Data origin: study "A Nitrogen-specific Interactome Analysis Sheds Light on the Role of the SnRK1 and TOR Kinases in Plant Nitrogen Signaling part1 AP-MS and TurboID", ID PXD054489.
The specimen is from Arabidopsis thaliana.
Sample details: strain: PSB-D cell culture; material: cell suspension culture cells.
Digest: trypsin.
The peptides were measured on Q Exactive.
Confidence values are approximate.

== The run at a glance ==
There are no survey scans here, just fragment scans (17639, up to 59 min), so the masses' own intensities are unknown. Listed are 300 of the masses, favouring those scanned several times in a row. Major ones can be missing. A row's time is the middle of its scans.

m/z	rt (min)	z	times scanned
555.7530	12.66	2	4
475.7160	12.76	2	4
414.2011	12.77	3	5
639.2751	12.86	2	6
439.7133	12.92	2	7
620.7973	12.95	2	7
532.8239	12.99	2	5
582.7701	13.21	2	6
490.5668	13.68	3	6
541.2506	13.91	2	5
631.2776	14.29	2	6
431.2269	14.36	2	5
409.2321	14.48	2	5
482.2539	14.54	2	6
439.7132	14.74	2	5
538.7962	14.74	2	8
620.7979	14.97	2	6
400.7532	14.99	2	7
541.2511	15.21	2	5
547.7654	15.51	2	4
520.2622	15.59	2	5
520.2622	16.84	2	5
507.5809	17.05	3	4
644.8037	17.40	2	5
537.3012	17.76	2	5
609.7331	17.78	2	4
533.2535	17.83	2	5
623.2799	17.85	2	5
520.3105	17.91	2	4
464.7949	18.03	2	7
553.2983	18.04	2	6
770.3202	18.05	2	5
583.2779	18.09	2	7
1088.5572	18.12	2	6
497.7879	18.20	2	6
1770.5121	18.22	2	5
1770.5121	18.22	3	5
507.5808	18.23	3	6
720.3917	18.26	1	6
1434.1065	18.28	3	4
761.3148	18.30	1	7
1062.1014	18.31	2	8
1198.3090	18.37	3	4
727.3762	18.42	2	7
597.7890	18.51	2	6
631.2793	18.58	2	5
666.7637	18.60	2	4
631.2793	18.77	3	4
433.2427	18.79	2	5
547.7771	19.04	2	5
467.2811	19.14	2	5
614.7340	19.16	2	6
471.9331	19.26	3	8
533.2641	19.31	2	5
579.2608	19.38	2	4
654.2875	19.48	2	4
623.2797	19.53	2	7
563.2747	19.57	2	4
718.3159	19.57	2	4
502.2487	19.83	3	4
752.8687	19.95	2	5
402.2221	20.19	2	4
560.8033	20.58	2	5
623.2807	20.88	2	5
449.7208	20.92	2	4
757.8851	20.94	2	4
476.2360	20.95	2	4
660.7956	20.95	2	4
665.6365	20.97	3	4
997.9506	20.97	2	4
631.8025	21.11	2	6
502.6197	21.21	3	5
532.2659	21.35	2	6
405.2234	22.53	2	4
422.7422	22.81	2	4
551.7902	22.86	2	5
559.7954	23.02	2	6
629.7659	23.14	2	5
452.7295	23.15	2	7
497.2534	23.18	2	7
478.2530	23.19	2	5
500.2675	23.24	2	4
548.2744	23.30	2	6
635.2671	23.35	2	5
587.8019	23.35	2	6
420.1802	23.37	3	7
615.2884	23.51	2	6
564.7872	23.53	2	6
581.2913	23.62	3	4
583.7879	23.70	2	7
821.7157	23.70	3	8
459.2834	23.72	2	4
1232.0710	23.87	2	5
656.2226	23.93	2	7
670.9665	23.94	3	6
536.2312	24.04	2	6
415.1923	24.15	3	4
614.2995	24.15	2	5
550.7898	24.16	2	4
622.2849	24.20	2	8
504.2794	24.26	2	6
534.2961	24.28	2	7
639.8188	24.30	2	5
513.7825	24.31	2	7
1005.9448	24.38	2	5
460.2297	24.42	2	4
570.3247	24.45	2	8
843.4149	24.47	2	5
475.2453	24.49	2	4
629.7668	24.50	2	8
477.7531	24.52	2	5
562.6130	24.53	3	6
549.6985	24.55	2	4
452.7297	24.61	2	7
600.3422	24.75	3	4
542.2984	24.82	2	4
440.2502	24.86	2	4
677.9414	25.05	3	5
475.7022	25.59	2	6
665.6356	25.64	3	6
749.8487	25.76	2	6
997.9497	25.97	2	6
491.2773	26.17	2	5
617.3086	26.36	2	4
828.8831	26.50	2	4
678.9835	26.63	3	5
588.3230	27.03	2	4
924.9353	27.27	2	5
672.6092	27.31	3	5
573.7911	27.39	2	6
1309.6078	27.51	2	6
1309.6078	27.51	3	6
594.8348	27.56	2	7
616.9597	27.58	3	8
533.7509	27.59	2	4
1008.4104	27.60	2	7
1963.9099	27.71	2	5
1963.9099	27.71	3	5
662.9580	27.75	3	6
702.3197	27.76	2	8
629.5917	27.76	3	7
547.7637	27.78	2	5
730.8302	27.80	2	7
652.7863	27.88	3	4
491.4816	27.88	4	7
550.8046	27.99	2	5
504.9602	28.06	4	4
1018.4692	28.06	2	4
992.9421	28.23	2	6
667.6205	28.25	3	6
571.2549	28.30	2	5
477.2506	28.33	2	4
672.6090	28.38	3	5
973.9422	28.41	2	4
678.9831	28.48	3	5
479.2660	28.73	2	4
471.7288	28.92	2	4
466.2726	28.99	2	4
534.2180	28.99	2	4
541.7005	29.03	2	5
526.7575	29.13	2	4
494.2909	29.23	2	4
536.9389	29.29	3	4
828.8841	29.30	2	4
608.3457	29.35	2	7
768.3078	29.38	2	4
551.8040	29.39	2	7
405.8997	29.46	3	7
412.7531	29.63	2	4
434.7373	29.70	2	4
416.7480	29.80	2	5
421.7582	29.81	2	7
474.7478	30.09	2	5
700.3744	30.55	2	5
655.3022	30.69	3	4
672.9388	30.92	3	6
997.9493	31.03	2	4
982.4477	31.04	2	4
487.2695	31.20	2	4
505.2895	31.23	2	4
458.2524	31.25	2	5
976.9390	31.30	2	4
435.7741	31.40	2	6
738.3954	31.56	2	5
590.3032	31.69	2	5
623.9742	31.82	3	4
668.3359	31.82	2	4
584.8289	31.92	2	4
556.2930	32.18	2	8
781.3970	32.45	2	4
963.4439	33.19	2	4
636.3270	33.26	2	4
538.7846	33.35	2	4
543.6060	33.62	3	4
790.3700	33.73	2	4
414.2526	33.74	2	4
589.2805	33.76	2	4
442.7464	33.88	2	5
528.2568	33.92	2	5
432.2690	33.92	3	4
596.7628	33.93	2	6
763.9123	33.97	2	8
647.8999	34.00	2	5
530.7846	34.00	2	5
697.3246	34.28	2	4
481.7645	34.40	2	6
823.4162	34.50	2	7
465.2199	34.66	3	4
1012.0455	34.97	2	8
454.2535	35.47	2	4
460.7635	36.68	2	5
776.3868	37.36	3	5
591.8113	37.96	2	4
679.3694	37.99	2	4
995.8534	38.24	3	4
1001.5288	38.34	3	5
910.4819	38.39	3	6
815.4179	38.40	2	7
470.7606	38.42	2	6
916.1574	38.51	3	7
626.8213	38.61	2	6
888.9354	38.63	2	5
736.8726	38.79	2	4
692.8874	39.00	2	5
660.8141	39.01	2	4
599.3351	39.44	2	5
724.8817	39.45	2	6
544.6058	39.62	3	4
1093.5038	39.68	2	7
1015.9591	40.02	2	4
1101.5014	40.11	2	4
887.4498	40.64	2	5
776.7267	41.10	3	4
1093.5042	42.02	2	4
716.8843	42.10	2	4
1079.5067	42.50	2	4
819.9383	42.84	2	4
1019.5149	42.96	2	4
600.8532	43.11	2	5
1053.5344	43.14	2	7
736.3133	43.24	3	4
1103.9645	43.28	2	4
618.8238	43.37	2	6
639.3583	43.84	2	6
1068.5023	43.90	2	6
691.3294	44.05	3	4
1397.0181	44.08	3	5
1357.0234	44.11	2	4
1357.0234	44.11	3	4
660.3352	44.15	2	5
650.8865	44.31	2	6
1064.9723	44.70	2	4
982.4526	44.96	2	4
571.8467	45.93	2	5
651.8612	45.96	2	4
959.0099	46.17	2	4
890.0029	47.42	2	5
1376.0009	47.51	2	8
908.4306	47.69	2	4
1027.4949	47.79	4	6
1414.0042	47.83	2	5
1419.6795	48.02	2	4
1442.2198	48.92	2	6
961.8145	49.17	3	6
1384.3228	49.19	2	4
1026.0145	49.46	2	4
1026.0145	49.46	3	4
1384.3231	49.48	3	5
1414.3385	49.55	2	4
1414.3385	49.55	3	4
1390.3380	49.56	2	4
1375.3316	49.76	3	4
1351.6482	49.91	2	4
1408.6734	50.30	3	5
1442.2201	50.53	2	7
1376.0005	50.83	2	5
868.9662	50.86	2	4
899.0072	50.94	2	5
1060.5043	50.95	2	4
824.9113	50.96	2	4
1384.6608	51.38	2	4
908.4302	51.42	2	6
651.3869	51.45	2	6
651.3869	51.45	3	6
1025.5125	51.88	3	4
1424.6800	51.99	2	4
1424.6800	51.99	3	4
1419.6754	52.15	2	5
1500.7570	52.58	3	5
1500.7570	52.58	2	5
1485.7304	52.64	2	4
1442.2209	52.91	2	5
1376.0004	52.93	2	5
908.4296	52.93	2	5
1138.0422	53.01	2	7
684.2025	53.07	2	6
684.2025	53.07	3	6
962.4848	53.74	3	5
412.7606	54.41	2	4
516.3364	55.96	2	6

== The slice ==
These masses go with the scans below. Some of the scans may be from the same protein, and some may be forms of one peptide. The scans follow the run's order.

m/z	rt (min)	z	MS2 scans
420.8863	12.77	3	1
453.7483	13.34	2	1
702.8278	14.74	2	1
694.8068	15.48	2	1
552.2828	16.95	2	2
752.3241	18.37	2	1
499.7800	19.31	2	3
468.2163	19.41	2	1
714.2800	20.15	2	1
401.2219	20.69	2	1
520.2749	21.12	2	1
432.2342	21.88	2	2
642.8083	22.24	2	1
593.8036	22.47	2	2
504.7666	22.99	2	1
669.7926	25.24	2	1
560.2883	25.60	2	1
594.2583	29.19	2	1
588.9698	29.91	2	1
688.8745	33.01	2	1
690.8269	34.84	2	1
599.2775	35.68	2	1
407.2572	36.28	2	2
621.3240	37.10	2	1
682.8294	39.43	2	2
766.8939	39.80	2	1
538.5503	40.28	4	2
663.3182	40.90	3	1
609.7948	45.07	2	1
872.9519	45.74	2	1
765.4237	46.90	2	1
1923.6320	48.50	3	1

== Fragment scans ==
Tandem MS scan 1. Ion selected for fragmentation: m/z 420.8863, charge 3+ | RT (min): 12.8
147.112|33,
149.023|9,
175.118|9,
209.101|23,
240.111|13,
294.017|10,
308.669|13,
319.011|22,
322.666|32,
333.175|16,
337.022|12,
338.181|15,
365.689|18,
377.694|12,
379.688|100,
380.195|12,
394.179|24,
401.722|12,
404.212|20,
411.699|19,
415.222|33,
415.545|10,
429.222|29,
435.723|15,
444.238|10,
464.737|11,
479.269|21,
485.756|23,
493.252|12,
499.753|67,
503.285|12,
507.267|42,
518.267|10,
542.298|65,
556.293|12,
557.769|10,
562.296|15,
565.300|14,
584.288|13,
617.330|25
Peptide call: HAQGIHNVAGEK - firm
Source protein: Phosphoglycerate mutase-like protein (PGM, Q8GY96)
Assignments: y1 at 147.112; y3 at 333.175; y4 at 404.212; y5 at 503.285; y6 at 617.330; y7^2 at 377.694; y11^2 at 562.296; b2 at 209.101; b4 at 394.179; b5 at 507.267; b6^2 at 322.666; b7^2 at 379.688; b8^2 at 429.222; b9^2 at 464.737; b10^2 at 493.252; b11^2 at 557.769; y10-NH3^2 at 518.267; a5 at 479.269

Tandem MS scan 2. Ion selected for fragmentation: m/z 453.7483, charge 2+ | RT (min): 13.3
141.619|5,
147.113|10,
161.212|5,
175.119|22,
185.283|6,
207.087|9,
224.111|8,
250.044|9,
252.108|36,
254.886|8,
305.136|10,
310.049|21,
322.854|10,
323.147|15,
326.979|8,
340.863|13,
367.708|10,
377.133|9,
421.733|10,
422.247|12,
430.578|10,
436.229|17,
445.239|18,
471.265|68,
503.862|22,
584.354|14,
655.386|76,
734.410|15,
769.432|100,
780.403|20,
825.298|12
Peptide call: HNALPAQR - firm
Source protein: Agmatine deiminase (AIH, Q8GWW7)
Assignments: y1 at 175.119; y4 at 471.265; y5 at 584.354; y6 at 655.386; y7 at 769.432; b2 at 252.108; b3 at 323.147; b4 at 436.229; b3-H2O at 305.136; a2 at 224.111; precursor-NH3^2 at 445.239

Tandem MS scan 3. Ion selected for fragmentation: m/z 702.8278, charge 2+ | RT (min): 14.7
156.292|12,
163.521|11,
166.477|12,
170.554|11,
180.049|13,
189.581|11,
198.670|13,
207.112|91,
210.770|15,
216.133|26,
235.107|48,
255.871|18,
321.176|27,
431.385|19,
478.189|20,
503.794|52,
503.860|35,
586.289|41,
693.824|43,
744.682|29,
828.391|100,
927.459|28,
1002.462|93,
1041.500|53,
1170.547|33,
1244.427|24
Peptide call: SFENVNQQHSSK - firm
Source protein: Protein ecdysoneless homolog (At5g65490, Q9LSM5)
Assignments: y3 at 321.176; y5 at 586.289; y7 at 828.391; y8 at 927.459; y9 at 1041.500; y10 at 1170.547; b2 at 235.107; b4 at 478.189; y2-H2O at 216.133; a2 at 207.112; precursor-H2O^2 at 693.824

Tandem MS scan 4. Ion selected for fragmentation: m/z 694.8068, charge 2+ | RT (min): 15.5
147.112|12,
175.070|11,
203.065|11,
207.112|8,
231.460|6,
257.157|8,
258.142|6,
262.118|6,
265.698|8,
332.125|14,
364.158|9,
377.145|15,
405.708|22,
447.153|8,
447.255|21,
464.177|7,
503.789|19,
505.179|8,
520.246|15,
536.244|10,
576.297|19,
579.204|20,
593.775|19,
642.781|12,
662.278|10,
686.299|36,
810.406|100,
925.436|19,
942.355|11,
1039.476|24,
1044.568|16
Peptide call: DSFNDPHETAQK - firm
Source protein: GBF-interacting protein 1-like (GIP1L, A4FVR1)
Assignments: y1 at 147.112; y4 at 447.255; y5 at 576.297; y7 at 810.406; y7^2 at 405.708; y8 at 925.436; y9 at 1039.476; y9^2 at 520.246; y10^2 at 593.775; b2 at 203.065; b4 at 464.177; b5 at 579.204; b8 at 942.355; y2-NH3 at 258.142; b3-H2O at 332.125; b4-NH3 at 447.153; a2 at 175.070; precursor-NH3^2 at 686.299; FN internal at 262.118; PHE internal at 364.158; FND internal at 377.145; PHETA internal at 536.244

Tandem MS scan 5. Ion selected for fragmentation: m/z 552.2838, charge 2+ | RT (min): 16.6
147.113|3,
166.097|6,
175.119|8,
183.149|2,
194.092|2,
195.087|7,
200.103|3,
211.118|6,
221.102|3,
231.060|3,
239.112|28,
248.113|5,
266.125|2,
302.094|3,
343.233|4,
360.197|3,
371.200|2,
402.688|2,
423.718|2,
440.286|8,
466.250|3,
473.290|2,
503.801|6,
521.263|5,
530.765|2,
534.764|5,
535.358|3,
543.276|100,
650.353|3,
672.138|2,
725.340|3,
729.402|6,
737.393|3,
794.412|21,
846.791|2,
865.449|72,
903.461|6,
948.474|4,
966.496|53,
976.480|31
Peptide call: HTAGSVYNVR - firm
Source protein: Probable RNA helicase SDE3 (SDE3, Q8GYD9)
Assignments: y1 at 175.119; y5 at 650.353; y6 at 737.393; y7 at 794.412; y8 at 865.449; y9 at 966.496; b2 at 239.112; y3-NH3 at 371.200; y6-H2O^2 at 360.197; y9-H2O at 948.474; b2-H2O at 221.102; a2 at 211.118; precursor-H2O^2 at 543.276

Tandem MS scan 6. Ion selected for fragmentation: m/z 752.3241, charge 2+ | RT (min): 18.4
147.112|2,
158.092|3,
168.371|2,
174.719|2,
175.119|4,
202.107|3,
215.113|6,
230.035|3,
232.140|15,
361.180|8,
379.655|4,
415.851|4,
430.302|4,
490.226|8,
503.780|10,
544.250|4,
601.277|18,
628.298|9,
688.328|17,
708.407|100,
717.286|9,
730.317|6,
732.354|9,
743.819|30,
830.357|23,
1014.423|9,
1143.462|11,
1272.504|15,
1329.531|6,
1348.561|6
Peptide call: (ac)-MENTRPNEEEGR - good
Source protein: At5g22100 (At5g22120, Q9C576)
Assignments: y1 at 175.119; y2 at 232.140; y3 at 361.180; y4 at 490.226; y7 at 830.357; y9^2 at 544.250; y10^2 at 601.277; b8 at 1014.423; b9 at 1143.462; b10 at 1272.504; b11 at 1329.531; y1-NH3 at 158.092; y2-NH3 at 215.113; precursor-NH3^2 at 743.819

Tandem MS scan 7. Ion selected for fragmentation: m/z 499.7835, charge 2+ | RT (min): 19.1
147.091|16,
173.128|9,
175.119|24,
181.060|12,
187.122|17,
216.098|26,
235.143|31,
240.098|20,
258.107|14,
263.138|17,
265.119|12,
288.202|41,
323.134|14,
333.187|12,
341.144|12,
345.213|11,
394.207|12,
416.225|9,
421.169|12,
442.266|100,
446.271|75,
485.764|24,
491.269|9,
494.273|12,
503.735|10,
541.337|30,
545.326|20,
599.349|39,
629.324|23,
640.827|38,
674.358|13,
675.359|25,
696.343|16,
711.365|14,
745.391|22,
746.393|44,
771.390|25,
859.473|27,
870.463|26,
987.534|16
Peptide call: KQLPEDIR - fair
Source protein: Agmatine deiminase (AIH, Q8GWW7), if the peptide is right
Assignments: y1 at 175.119; y2 at 288.202; y5 at 629.324; y7 at 870.463; b6 at 711.365; precursor-NH3^2 at 491.269

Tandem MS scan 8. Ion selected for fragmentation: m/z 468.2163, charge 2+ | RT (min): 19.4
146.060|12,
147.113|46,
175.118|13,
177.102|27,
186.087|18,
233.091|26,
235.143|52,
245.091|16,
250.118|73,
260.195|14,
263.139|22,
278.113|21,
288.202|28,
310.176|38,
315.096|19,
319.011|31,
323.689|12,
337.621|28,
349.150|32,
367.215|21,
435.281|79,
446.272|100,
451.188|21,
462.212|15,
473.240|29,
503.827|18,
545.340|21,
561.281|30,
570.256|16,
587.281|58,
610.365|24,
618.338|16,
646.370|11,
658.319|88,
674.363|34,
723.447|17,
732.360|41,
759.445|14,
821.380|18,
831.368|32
Peptide call: NYANYYK - firm
Source protein: Probable RNA helicase SDE3 (SDE3, Q8GYD9)
Assignments: y1 at 147.113; y2 at 310.176; y3 at 473.240; y4 at 587.281; y5 at 658.319; y6 at 821.380; b2 at 278.113; b3 at 349.150; y4-NH3 at 570.256; a2 at 250.118

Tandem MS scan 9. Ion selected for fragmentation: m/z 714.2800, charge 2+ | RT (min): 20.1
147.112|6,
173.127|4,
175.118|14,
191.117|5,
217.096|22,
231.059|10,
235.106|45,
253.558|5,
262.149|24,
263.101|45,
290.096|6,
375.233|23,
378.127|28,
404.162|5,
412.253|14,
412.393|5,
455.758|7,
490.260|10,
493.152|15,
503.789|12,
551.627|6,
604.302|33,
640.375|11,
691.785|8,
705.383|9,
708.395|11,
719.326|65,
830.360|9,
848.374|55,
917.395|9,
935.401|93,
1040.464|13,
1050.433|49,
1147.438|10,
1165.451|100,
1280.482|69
Peptide call: FDDDSEDNDLSR - firm
Source protein: At5g22100 (At5g22120, Q9C576)
Assignments: y1 at 175.118; y2 at 262.149; y3 at 375.233; y4 at 490.260; y5 at 604.302; y6 at 719.326; y7 at 848.374; y8 at 935.401; y9 at 1050.433; y10 at 1165.451; y11 at 1280.482; b2 at 263.101; b3 at 378.127; b4 at 493.152; y7-H2O at 830.360; y8-H2O at 917.395; y10-H2O at 1147.438; a2 at 235.106; DD internal at 231.059

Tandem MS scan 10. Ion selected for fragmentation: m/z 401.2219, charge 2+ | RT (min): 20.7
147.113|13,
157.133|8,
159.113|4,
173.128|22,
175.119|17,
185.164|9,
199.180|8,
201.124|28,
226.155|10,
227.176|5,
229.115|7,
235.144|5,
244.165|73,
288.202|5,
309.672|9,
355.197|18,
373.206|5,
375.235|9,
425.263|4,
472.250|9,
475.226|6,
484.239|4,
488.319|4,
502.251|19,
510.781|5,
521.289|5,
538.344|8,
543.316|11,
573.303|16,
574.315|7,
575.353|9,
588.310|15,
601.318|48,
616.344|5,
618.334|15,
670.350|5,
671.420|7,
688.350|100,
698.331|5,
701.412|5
Peptide call: LSVEEPK - firm
Source protein: At5g22100 (At5g22120, Q9C576)
Assignments: y1 at 147.113; y2 at 244.165; y3 at 373.206; y4 at 502.251; y5 at 601.318; y6 at 688.350; b2 at 201.124; y2-H2O at 226.155; y3-H2O at 355.197; y4-H2O at 484.239; a2 at 173.128

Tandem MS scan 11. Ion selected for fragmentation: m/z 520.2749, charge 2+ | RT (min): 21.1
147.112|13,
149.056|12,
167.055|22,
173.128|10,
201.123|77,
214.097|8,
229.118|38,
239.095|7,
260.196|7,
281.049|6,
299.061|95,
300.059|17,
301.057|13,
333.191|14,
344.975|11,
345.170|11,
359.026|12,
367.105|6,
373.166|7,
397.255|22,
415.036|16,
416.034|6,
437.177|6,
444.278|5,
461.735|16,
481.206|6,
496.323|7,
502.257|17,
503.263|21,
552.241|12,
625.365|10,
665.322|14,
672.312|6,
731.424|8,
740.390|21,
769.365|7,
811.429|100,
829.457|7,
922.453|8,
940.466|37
Peptide call: VEADEVHLK - firm
Source protein: a variant or close relative of Probable RNA helicase SDE3 (SDE3, Q8GYD9)
Assignments: y1 at 147.112; y2 at 260.196; y3 at 397.255; y4 at 496.323; y5 at 625.365; y6 at 740.390; y7 at 811.429; y8 at 940.466; b2 at 229.118; y8-H2O at 922.453; y8-H2O^2 at 461.735; a2 at 201.123; DEVH internal at 481.206

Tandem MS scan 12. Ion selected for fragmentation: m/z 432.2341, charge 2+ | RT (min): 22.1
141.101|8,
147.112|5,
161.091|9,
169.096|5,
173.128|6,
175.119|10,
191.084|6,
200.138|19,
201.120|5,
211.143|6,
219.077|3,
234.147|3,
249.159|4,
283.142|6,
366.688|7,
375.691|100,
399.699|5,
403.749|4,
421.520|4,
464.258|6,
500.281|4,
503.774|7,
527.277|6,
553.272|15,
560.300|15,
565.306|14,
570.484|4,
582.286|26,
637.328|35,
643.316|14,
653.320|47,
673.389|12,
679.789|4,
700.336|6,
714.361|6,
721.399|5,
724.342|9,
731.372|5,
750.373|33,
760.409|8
Peptide call: LPASGFGSK - firm
Source protein: At5g22100 (At5g22120, Q9C576)
Assignments: y1 at 147.112; y2 at 234.147; y6 at 582.286; y7 at 653.320; y8 at 750.373; y8^2 at 375.691; b2 at 211.143; y8-H2O^2 at 366.688; PA-CO internal at 141.101; PA internal at 169.096

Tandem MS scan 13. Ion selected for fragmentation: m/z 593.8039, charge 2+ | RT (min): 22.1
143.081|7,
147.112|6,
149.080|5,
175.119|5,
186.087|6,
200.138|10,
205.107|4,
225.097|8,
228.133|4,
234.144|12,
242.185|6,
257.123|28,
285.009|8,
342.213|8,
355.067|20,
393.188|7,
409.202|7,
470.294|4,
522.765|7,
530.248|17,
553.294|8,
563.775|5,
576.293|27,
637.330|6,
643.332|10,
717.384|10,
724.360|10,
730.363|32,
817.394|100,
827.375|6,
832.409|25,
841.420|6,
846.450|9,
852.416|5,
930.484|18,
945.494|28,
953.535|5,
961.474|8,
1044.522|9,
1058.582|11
Peptide call: AANISSIHSMR - firm
Source protein: Uncharacterized protein T12C14_230 (T12C14_230, Q9LZN7)
Assignments: y1 at 175.119; y3 at 393.188; y4 at 530.248; y5 at 643.332; y6 at 730.363; y7 at 817.394; y7^2 at 409.202; y8 at 930.484; y9 at 1044.522; y9^2 at 522.765; b2 at 143.081; b3 at 257.123; AN internal at 186.087; NI-CO internal at 200.138; HS internal at 225.097; NI internal at 228.133

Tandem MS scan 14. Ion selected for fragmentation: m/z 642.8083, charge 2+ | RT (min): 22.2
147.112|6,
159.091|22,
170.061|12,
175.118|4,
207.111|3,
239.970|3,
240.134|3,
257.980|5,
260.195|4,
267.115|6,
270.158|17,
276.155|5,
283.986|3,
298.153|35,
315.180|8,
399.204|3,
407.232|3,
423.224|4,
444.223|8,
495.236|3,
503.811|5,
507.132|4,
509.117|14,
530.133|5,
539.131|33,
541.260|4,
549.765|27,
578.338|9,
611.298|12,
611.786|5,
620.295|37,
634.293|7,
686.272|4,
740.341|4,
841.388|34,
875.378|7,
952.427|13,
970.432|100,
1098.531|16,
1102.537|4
Peptide call: WKETETSFEK - firm
Source protein: Transmembrane 9 superfamily member 3 (TMN3, Q9ZPS7)
Assignments: y1 at 147.112; y2 at 276.155; y3 at 423.224; y5 at 611.298; y6 at 740.341; y7 at 841.388; y8 at 970.432; y9 at 1098.531; y9^2 at 549.765; b2 at 315.180; b3 at 444.223; y8-H2O at 952.427; y9-NH3^2 at 541.260; b2-NH3 at 298.153; precursor-NH3^2 at 634.293; W immonium at 159.091

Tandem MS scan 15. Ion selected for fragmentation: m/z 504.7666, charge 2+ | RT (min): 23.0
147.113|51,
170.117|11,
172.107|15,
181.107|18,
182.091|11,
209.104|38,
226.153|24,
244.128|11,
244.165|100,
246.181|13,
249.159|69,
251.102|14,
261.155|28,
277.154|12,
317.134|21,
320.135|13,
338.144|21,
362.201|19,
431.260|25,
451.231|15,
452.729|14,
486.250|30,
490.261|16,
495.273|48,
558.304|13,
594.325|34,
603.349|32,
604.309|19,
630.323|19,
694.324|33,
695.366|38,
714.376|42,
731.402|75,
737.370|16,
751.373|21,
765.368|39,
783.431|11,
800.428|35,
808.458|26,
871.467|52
Peptide call: HAEIWGAPK - firm
Source protein: Heavy metal-associated isoprenylated plant protein 32 (HIPP32, Q9M8K5) (or a close relative)
Assignments: y1 at 147.113; y2 at 244.165; y5 at 558.304; y7 at 800.428; y8 at 871.467; b2 at 209.104; b3 at 338.144; b4 at 451.231; b6 at 694.324; b7 at 765.368; y2-H2O at 226.153; b3-H2O at 320.135; a2 at 181.107; a7 at 737.370

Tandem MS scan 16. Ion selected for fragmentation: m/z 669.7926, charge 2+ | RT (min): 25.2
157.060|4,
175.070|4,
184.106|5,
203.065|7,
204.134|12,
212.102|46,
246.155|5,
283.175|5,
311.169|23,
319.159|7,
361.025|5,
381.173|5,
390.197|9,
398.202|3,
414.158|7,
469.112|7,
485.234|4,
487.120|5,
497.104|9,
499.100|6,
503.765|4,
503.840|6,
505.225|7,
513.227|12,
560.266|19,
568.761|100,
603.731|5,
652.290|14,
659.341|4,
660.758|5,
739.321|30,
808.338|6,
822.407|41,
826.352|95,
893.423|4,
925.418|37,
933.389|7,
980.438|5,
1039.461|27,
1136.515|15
Peptide call: SDPNVSSFDADGK - firm
Source protein: At5g22100 (At5g22120, Q9C576)
Assignments: y2 at 204.134; y3 at 319.159; y4 at 390.197; y5 at 505.225; y6 at 652.290; y7 at 739.321; y8 at 826.352; y9 at 925.418; y10 at 1039.461; y11 at 1136.515; y11^2 at 568.761; b2 at 203.065; b4 at 414.158; b5 at 513.227; y8-H2O at 808.338; a2 at 175.070; a5 at 485.234; PN-CO internal at 184.106; PN internal at 212.102; PNV internal at 311.169; PNVS internal at 398.202

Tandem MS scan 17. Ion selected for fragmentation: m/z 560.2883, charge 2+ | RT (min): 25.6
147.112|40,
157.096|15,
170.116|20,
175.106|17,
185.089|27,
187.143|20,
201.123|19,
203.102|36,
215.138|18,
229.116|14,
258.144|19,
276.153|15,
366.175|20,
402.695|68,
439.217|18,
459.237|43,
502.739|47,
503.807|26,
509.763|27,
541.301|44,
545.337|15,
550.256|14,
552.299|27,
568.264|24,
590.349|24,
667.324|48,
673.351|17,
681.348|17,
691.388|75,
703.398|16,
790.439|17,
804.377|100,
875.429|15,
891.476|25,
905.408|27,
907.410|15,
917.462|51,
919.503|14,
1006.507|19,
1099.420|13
Peptide call: TTLHDLYEK - firm
Source protein: Transaldolase (AN1_LOCUS22108, A0A654G0W2)
Assignments: y1 at 147.112; y2 at 276.153; y3 at 439.217; y4 at 552.299; y5 at 667.324; y6 at 804.377; y6^2 at 402.695; y7 at 917.462; y7^2 at 459.237; y8^2 at 509.763; b2 at 203.102; b5 at 568.264; b6 at 681.348; y2-H2O at 258.144; b2-H2O at 185.089; b5-H2O at 550.256; a2 at 175.106; TL-CO internal at 187.143; DL-CO internal at 201.123; TL internal at 215.138; DL internal at 229.116; LHD internal at 366.175

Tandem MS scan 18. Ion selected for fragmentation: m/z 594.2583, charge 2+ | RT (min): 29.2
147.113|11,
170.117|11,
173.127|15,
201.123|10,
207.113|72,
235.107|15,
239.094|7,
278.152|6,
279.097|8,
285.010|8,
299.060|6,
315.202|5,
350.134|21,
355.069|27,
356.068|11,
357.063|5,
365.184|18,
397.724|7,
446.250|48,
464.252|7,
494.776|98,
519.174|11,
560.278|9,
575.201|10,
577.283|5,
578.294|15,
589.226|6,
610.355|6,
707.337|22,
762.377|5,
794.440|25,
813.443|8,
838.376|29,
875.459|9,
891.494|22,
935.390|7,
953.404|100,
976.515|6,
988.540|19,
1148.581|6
Peptide call: AYDMENVSMK - firm
Source protein: Probable RNA helicase SDE3 (SDE3, Q8GYD9)
Assignments: y1 at 147.113; y2 at 278.152; y3 at 365.184; y4 at 464.252; y5 at 578.294; y6 at 707.337; y7 at 838.376; y8 at 953.404; b2 at 235.107; b3 at 350.134; y8-H2O at 935.390; a2 at 207.113; YD internal at 279.097

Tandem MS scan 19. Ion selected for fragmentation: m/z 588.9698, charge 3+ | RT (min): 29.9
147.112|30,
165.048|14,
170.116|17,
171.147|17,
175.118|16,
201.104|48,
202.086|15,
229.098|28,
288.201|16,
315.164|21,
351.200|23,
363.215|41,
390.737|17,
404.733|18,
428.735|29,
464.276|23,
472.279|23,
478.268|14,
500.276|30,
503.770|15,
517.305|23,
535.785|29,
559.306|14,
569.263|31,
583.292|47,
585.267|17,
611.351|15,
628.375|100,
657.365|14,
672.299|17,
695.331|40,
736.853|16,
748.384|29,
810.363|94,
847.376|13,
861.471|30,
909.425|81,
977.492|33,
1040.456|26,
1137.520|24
Peptide call: RETIKPMVDGGTEGFK - firm
Source protein: NEDD8-activating enzyme E1 catalytic subunit (ECR1, O65041)
Assignments: y1 at 147.112; y3 at 351.200; y7 at 695.331; y8 at 810.363; y9 at 909.425; y10 at 1040.456; y11 at 1137.520; y11^2 at 569.263; b4 at 500.276; b5 at 628.375; b6^2 at 363.215; b7^2 at 428.735; b8^2 at 478.268; b9^2 at 535.785; b5-NH3 at 611.351; precursor-NH3^3 at 583.292; PM-CO internal at 201.104; PM internal at 229.098

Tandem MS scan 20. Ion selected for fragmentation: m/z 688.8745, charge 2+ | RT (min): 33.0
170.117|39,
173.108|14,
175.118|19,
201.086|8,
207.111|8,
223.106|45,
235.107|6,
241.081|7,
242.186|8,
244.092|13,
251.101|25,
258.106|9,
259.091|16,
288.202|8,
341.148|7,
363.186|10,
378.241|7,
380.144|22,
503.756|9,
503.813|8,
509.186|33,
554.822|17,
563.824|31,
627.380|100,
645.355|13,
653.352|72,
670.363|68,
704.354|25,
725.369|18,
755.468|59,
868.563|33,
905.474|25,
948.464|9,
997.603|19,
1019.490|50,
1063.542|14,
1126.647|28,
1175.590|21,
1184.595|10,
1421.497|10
Peptide call: SYEEIKPEIIR - firm
Source protein: Probable RNA helicase SDE3 (SDE3, Q8GYD9)
Assignments: y1 at 175.118; y2 at 288.202; y5 at 627.380; y6 at 755.468; y6^2 at 378.241; y7 at 868.563; y8 at 997.603; y9 at 1126.647; y9^2 at 563.824; y10^2 at 645.355; b2 at 251.101; b3 at 380.144; b4 at 509.186; y9-H2O^2 at 554.822; a2 at 223.106; EE-H2O internal at 241.081; IK internal at 242.186; EE internal at 259.091

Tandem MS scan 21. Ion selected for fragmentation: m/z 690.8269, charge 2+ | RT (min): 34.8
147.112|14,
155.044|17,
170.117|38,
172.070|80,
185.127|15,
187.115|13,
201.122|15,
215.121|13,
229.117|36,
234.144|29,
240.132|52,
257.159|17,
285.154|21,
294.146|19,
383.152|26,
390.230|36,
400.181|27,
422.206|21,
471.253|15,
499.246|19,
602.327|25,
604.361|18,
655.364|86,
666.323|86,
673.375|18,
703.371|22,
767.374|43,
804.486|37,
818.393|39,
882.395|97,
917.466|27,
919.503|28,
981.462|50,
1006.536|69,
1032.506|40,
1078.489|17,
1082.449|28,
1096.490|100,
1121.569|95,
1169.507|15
Peptide call: GNIDVDTPFGAM(ox)K - firm
Source protein: hypothetical protein (AT9943_LOCUS9383, A0A7G2EKA0)
Assignments: y1 at 147.112; y2 at 294.146; y4 at 422.206; y6 at 666.323; y7 at 767.374; y8 at 882.395; y9 at 981.462; y10 at 1096.490; b2 at 172.070; b3 at 285.154; b4 at 400.181; b5 at 499.246; y6-CH4SO at 602.327; y7-CH4SO at 703.371; y8-CH4SO at 818.393; y9-CH4SO at 917.466; y10-H2O at 1078.489; b2-NH3 at 155.044; b4-NH3 at 383.152; a3 at 257.159; a5 at 471.253; ID-CO internal at 201.122; ID internal at 229.117
Probable second peptide in the scan: GSLDSDISTIGVSK (2+, m/z 689.86): y2 at 234.144; y4 at 390.230; y6 at 604.361; y9 at 919.503; y10 at 1006.536

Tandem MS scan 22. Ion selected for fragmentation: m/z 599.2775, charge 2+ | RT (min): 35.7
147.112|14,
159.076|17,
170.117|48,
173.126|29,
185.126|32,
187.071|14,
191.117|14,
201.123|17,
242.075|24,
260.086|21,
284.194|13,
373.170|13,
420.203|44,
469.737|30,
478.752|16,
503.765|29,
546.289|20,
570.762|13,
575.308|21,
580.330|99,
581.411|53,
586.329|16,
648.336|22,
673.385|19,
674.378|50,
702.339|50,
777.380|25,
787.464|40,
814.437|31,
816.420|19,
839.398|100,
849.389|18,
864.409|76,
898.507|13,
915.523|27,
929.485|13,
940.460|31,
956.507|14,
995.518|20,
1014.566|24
Peptide call: DAFSEAELGMK - good
Source protein: Protein ecdysoneless homolog (At5g65490, Q9LSM5)
Assignments: y1 at 147.112; y6 at 648.336; y7 at 777.380; y8 at 864.409; b2 at 187.071; a2 at 159.076

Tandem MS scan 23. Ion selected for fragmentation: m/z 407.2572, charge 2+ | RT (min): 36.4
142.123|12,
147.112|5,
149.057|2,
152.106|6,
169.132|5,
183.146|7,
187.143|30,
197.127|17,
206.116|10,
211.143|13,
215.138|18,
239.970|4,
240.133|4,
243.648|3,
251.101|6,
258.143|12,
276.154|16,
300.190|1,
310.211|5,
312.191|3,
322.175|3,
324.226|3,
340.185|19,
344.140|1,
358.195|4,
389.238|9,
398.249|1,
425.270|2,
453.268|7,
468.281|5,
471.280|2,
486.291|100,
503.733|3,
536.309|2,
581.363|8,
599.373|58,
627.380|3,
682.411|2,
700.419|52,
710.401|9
Peptide call: LTLPLEK - good; or ITLPLEK - speculative
Leucine and isoleucine cannot be told apart here.
Source protein: hypothetical protein (AT9943_LOCUS9383, A0A7G2EKA0)
Assignments for the first candidate: y1 at 147.112; y2 at 276.154; y3 at 389.238; y4 at 486.291; y4^2 at 243.648; y5 at 599.373; y5^2 at 300.190; y6 at 700.419; b2 at 215.138; b4 at 425.270; y2-H2O at 258.143; y4-H2O at 468.281; y5-H2O at 581.363; y6-H2O at 682.411; b2-H2O at 197.127; b3-H2O at 310.211; a2 at 187.143; precursor-H2O^2 at 398.249; LP-CO internal at 183.146; LP internal at 211.143; TLP internal at 312.191; PLE-H2O internal at 322.175; LPL internal at 324.226; PLE internal at 340.185; LPLE internal at 453.268

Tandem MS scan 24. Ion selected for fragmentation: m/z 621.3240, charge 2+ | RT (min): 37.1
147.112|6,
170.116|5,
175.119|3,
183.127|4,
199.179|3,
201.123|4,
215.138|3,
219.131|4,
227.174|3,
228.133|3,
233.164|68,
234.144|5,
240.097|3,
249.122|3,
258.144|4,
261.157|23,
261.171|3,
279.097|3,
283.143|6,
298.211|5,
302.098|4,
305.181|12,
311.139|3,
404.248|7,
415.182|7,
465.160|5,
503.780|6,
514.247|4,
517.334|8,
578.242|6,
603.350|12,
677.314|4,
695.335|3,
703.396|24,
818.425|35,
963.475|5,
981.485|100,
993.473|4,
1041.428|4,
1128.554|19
Peptide call: LFYDGELVASK - firm
Source protein: Probable RNA helicase SDE3 (SDE3, Q8GYD9)
Assignments: y1 at 147.112; y2 at 234.144; y3 at 305.181; y4 at 404.248; y5 at 517.334; y7 at 703.396; y8 at 818.425; y9 at 981.485; y10 at 1128.554; b2 at 261.157; y9-H2O at 963.475; a2 at 233.164; VAS internal at 258.144; YD internal at 279.097; FY-CO internal at 283.143; DGE internal at 302.098; FY internal at 311.139; DGEL internal at 415.182; YDGE internal at 465.160

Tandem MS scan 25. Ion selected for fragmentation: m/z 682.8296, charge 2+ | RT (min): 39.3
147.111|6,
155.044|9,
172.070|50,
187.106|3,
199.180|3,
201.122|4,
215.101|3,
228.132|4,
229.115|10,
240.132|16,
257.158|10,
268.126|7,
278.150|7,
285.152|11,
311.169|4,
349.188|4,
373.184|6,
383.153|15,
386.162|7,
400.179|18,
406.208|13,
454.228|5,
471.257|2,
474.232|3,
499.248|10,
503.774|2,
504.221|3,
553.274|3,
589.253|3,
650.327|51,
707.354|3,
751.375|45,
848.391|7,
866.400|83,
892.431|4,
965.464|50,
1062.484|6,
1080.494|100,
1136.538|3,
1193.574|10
Relative to scan 21, this peptide measures about 15.99 Da lighter. Recurring here: scan 21's b2, b3, b4, b5 and y1. Shifted by that mass: scan 21's y2 to 278.150, y4 to 406.208, y6 to 650.327, y7 to 751.375, y8 to 866.400.
Peptide call: GNIDVDTPFGAMK - firm
Source protein: hypothetical protein (AT9943_LOCUS9383, A0A7G2EKA0)
Assignments: y1 at 147.111; y2 at 278.150; y3 at 349.188; y4 at 406.208; y5 at 553.274; y6 at 650.327; y7 at 751.375; y8 at 866.400; y9 at 965.464; y10 at 1080.494; y11 at 1193.574; b2 at 172.070; b3 at 285.152; b4 at 400.179; b5 at 499.248; y8-H2O at 848.391; y9-H2O^2 at 474.232; y10-H2O at 1062.484; b2-NH3 at 155.044; b3-NH3 at 268.126; b4-NH3 at 383.153; a3 at 257.158; DV-CO internal at 187.106; ID-CO internal at 201.122; DV internal at 215.101; NI internal at 228.132; ID internal at 229.115; PFGA internal at 373.184; PFGAM internal at 504.221

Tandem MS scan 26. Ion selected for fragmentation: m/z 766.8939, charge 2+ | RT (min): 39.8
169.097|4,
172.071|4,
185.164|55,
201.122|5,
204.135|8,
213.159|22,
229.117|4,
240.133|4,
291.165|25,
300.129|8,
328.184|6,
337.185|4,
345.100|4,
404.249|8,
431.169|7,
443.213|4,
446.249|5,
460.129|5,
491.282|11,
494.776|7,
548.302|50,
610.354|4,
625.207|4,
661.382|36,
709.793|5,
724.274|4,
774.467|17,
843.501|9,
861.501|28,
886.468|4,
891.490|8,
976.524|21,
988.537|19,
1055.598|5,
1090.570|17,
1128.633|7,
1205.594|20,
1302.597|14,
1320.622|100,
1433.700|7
Peptide call: VLDDNDSLLGSISGK - firm
Source protein: At5g22100 (At5g22120, Q9C576)
Assignments: y2 at 204.135; y3 at 291.165; y4 at 404.249; y5 at 491.282; y6 at 548.302; y7 at 661.382; y8 at 774.467; y9 at 861.501; y10 at 976.524; y11 at 1090.570; y12 at 1205.594; y13 at 1320.622; y14 at 1433.700; b2 at 213.159; b3 at 328.184; b4 at 443.213; y13-H2O at 1302.597; a2 at 185.164; SL internal at 201.122; LD internal at 229.117; DDN internal at 345.100; DDND internal at 460.129

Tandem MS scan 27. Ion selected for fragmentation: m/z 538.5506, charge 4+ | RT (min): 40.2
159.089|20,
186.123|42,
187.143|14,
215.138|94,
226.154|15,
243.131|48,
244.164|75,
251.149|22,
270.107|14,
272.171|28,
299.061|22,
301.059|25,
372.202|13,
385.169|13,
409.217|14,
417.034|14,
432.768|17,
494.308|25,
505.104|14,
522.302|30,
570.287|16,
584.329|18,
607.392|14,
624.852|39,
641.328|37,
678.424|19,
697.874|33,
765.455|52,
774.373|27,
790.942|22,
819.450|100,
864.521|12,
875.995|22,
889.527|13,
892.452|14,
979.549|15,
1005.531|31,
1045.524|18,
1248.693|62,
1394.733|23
Peptide call: LEGTIGFGKPTADVSAIHIPK - firm
Source protein: hypothetical protein (AT9943_LOCUS9383, A0A7G2EKA0)
Assignments: y2 at 244.164; y4 at 494.308; y5 at 607.392; y6 at 678.424; y7 at 765.455; y8 at 864.521; y8^2 at 432.768; y9 at 979.549; y12 at 1248.693; y12^2 at 624.852; y15^2 at 790.942; y16^2 at 819.450; y17^2 at 875.995; y17^3 at 584.329; b2 at 243.131; y2-H2O at 226.154; a2 at 215.138; GK internal at 186.123; IH internal at 251.149; PTAD internal at 385.169; SAIH internal at 409.217

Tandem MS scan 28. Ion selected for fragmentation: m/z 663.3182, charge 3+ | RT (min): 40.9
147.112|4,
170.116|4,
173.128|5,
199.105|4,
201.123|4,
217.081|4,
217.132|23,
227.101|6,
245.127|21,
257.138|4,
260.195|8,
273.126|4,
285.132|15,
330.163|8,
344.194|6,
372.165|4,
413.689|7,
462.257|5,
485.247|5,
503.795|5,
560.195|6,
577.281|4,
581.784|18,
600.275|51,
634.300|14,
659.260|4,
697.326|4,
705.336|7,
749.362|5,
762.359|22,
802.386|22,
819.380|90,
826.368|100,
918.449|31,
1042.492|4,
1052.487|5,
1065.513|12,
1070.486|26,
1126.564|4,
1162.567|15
Peptide call: HFSLDPEPFVGGAGDSDIK - firm
Source protein: tRNA-binding domain-containing protein (AXX17_At2g37780, A0A178W0Z8)
Assignments: y1 at 147.112; y2 at 260.195; y4 at 462.257; y5 at 577.281; y6 at 634.300; y7 at 705.336; y8 at 762.359; y9 at 819.380; y10 at 918.449; y11 at 1065.513; y12 at 1162.567; y12^2 at 581.784; b2 at 285.132; b3 at 372.165; b4 at 485.247; b5 at 600.275; b6 at 697.326; b7 at 826.368; b7^2 at 413.689; b9 at 1070.486; b9-H2O at 1052.487; a2 at 257.138; a9 at 1042.492; SL-CO internal at 173.128; PE-CO internal at 199.105; SL internal at 201.123; PF-CO internal at 217.132; PE internal at 227.101; PF internal at 245.127; PFV internal at 344.194

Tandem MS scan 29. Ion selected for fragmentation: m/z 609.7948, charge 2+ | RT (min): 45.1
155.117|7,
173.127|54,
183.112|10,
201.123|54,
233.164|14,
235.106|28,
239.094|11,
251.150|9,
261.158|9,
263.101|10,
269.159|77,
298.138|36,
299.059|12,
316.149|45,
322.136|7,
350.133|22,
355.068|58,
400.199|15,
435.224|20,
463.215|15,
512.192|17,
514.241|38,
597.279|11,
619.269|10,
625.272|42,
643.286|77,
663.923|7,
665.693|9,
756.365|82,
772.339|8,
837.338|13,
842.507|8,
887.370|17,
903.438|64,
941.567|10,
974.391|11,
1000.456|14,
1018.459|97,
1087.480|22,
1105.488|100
Peptide call: LSDFLENMHI - firm
Source protein: Putative RING-type E3 ubiquitin transferase C3H69 (At3g63550, E0X9N4)
Assignments: y2 at 269.159; y3 at 400.199; y4 at 514.241; y5 at 643.286; y6 at 756.365; y7 at 903.438; y8 at 1018.459; y9 at 1105.488; b2 at 201.123; b3 at 316.149; b4 at 463.215; b9 at 1087.480; y2-H2O at 251.150; y5-H2O at 625.272; y8-H2O at 1000.456; b2-H2O at 183.112; b3-H2O at 298.138; a2 at 173.127; a4 at 435.224; FL-CO internal at 233.164; DF-CO internal at 235.106; FL internal at 261.158; DF internal at 263.101; SDF internal at 350.133; ENMH internal at 512.192

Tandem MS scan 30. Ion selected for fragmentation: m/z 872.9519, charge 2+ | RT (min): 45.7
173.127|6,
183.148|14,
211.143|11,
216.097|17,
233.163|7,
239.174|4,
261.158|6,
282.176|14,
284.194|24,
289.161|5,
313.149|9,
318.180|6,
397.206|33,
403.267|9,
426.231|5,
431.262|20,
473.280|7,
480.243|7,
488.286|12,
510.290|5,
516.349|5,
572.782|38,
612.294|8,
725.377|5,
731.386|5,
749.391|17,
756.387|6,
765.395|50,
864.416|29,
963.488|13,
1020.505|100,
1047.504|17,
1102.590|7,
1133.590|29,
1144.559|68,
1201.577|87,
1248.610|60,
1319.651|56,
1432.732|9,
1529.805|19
Peptide call: TNPLADIGVDFEAINR - good
Source protein: Clathrin interactor EPSIN 2 (EPSIN2, Q67YI9) (or a close relative)
Assignments: y2 at 289.161; y4 at 473.280; y6 at 749.391; y7 at 864.416; y8 at 963.488; y9 at 1020.505; y10 at 1133.590; y11 at 1248.610; y12 at 1319.651; y13 at 1432.732; y14^2 at 765.395; b2 at 216.097; b3 at 313.149; b4 at 426.231; b6 at 612.294; b7 at 725.377; y6-H2O at 731.386; y14-H2O^2 at 756.387; b5-NH3 at 480.243; PL-CO internal at 183.148; PL internal at 211.143; PLAD internal at 397.206; PLADI internal at 510.290
Probable second peptide in the scan: GIIFLGPPASSMAALGDK (2+, m/z 872.97): b3 at 284.194; b4 at 431.262; y11 at 1047.504; y12 at 1144.559; y13 at 1201.577

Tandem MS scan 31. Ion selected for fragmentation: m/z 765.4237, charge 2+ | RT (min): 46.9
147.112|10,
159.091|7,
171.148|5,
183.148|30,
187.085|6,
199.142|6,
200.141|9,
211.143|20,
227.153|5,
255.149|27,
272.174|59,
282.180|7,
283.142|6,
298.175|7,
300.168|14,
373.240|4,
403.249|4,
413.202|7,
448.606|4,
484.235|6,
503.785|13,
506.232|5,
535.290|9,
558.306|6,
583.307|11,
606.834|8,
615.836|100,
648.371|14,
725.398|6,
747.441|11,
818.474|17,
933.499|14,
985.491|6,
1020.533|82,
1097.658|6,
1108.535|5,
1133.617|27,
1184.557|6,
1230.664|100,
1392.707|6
Peptide call: WLPLSDAVLSMAVK - firm
Source protein: Elongation factor-like 1 (At3g22980, A0A654F9U8)
Assignments: y1 at 147.112; y5 at 535.290; y6 at 648.371; y7 at 747.441; y8 at 818.474; y9 at 933.499; y10 at 1020.533; y11 at 1133.617; y12 at 1230.664; y12^2 at 615.836; b2 at 300.168; y11-H2O^2 at 558.306; y12-H2O^2 at 606.834; a2 at 272.174; LP-CO internal at 183.148; LP internal at 211.143; PLS internal at 298.175; PLSD internal at 413.202; PLSDA internal at 484.235; PLSDAV internal at 583.307; W immonium at 159.091

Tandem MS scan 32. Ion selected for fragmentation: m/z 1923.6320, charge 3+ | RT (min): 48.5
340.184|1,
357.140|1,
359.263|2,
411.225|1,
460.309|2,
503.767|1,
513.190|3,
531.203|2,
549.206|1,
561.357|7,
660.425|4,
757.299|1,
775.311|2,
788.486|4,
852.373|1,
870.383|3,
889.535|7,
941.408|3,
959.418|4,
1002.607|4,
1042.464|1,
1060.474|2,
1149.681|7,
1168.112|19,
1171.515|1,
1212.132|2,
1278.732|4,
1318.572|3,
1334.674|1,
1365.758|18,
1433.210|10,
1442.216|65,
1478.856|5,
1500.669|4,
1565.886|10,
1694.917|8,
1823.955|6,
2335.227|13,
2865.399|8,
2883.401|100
Peptide call: unassigned

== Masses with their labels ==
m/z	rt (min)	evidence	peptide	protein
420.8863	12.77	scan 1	HAQGIHNVAGEK	PGM
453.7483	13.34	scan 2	HNALPAQR	AIH
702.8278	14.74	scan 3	SFENVNQQHSSK	At5g65490
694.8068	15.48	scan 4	DSFNDPHETAQK	GIP1L
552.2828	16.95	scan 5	HTAGSVYNVR	SDE3
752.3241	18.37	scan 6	(ac)-MENTRPNEEEGR	At5g22100 (Q9C576)
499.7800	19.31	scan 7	KQLPEDIR (uncertain)	AIH, if the peptide is right
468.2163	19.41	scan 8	NYANYYK	SDE3
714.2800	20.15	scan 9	FDDDSEDNDLSR	At5g22100 (Q9C576)
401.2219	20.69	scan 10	LSVEEPK	At5g22100 (Q9C576)
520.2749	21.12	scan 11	VEADEVHLK	a variant or close relative of SDE3
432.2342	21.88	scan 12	LPASGFGSK	At5g22100 (Q9C576)
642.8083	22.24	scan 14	WKETETSFEK	TMN3
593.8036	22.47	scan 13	AANISSIHSMR	Uncharacterized protein T12C14_230 (Q9LZN7)
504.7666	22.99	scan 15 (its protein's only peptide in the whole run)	HAEIWGAPK	HIPP32 (or a close relative) (rests on one peptide)
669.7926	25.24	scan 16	SDPNVSSFDADGK	At5g22100 (Q9C576)
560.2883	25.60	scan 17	TTLHDLYEK	Transaldolase (A0A654G0W2)
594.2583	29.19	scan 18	AYDMENVSMK	SDE3
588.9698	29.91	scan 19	RETIKPMVDGGTEGFK	ECR1
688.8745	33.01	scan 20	SYEEIKPEIIR	SDE3
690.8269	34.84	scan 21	GNIDVDTPFGAM(ox)K	hypothetical protein (A0A7G2EKA0)
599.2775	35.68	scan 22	DAFSEAELGMK	At5g65490
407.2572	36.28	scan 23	LTLPLEK	hypothetical protein (A0A7G2EKA0)
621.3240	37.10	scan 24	LFYDGELVASK	SDE3
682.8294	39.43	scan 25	GNIDVDTPFGAMK	hypothetical protein (A0A7G2EKA0)
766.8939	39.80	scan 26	VLDDNDSLLGSISGK	At5g22100 (Q9C576)
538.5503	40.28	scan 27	LEGTIGFGKPTADVSAIHIPK	hypothetical protein (A0A7G2EKA0)
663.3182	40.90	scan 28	HFSLDPEPFVGGAGDSDIK	tRNA-binding domain-containing protein (A0A178W0Z8)
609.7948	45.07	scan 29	LSDFLENMHI	At3g63550
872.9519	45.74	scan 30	TNPLADIGVDFEAINR	EPSIN2 (or a close relative)
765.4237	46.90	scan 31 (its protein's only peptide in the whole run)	WLPLSDAVLSMAVK	Elongation factor-like 1 (A0A654F9U8) (rests on one peptide)
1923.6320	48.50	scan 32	unlabelled	-

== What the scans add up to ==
- Scans 3 and 22: 2 peptides of Protein ecdysoneless homolog (At5g65490, Q9LSM5). These scans cover residues 294-304 and 570-581 of its 643 residues.
- Scans 5, 8, 11, 18, 20 and 24: 6 peptides of Probable RNA helicase SDE3 (SDE3, Q8GYD9) or of its close relatives.
- Scans 6, 9, 10, 12, 16 and 26: 6 peptides of At5g22100 (At5g22120, Q9C576). These scans cover residues 1-12, 124-136, 180-186, 216-227, 307-321 and 349-357 of its 383 residues.
- Scans 21, 23, 25 and 27: 3 peptides of hypothetical protein (AT9943_LOCUS9383, A0A7G2EKA0). These scans cover residues 57-77, 176-182 and 290-302 of its 335 residues.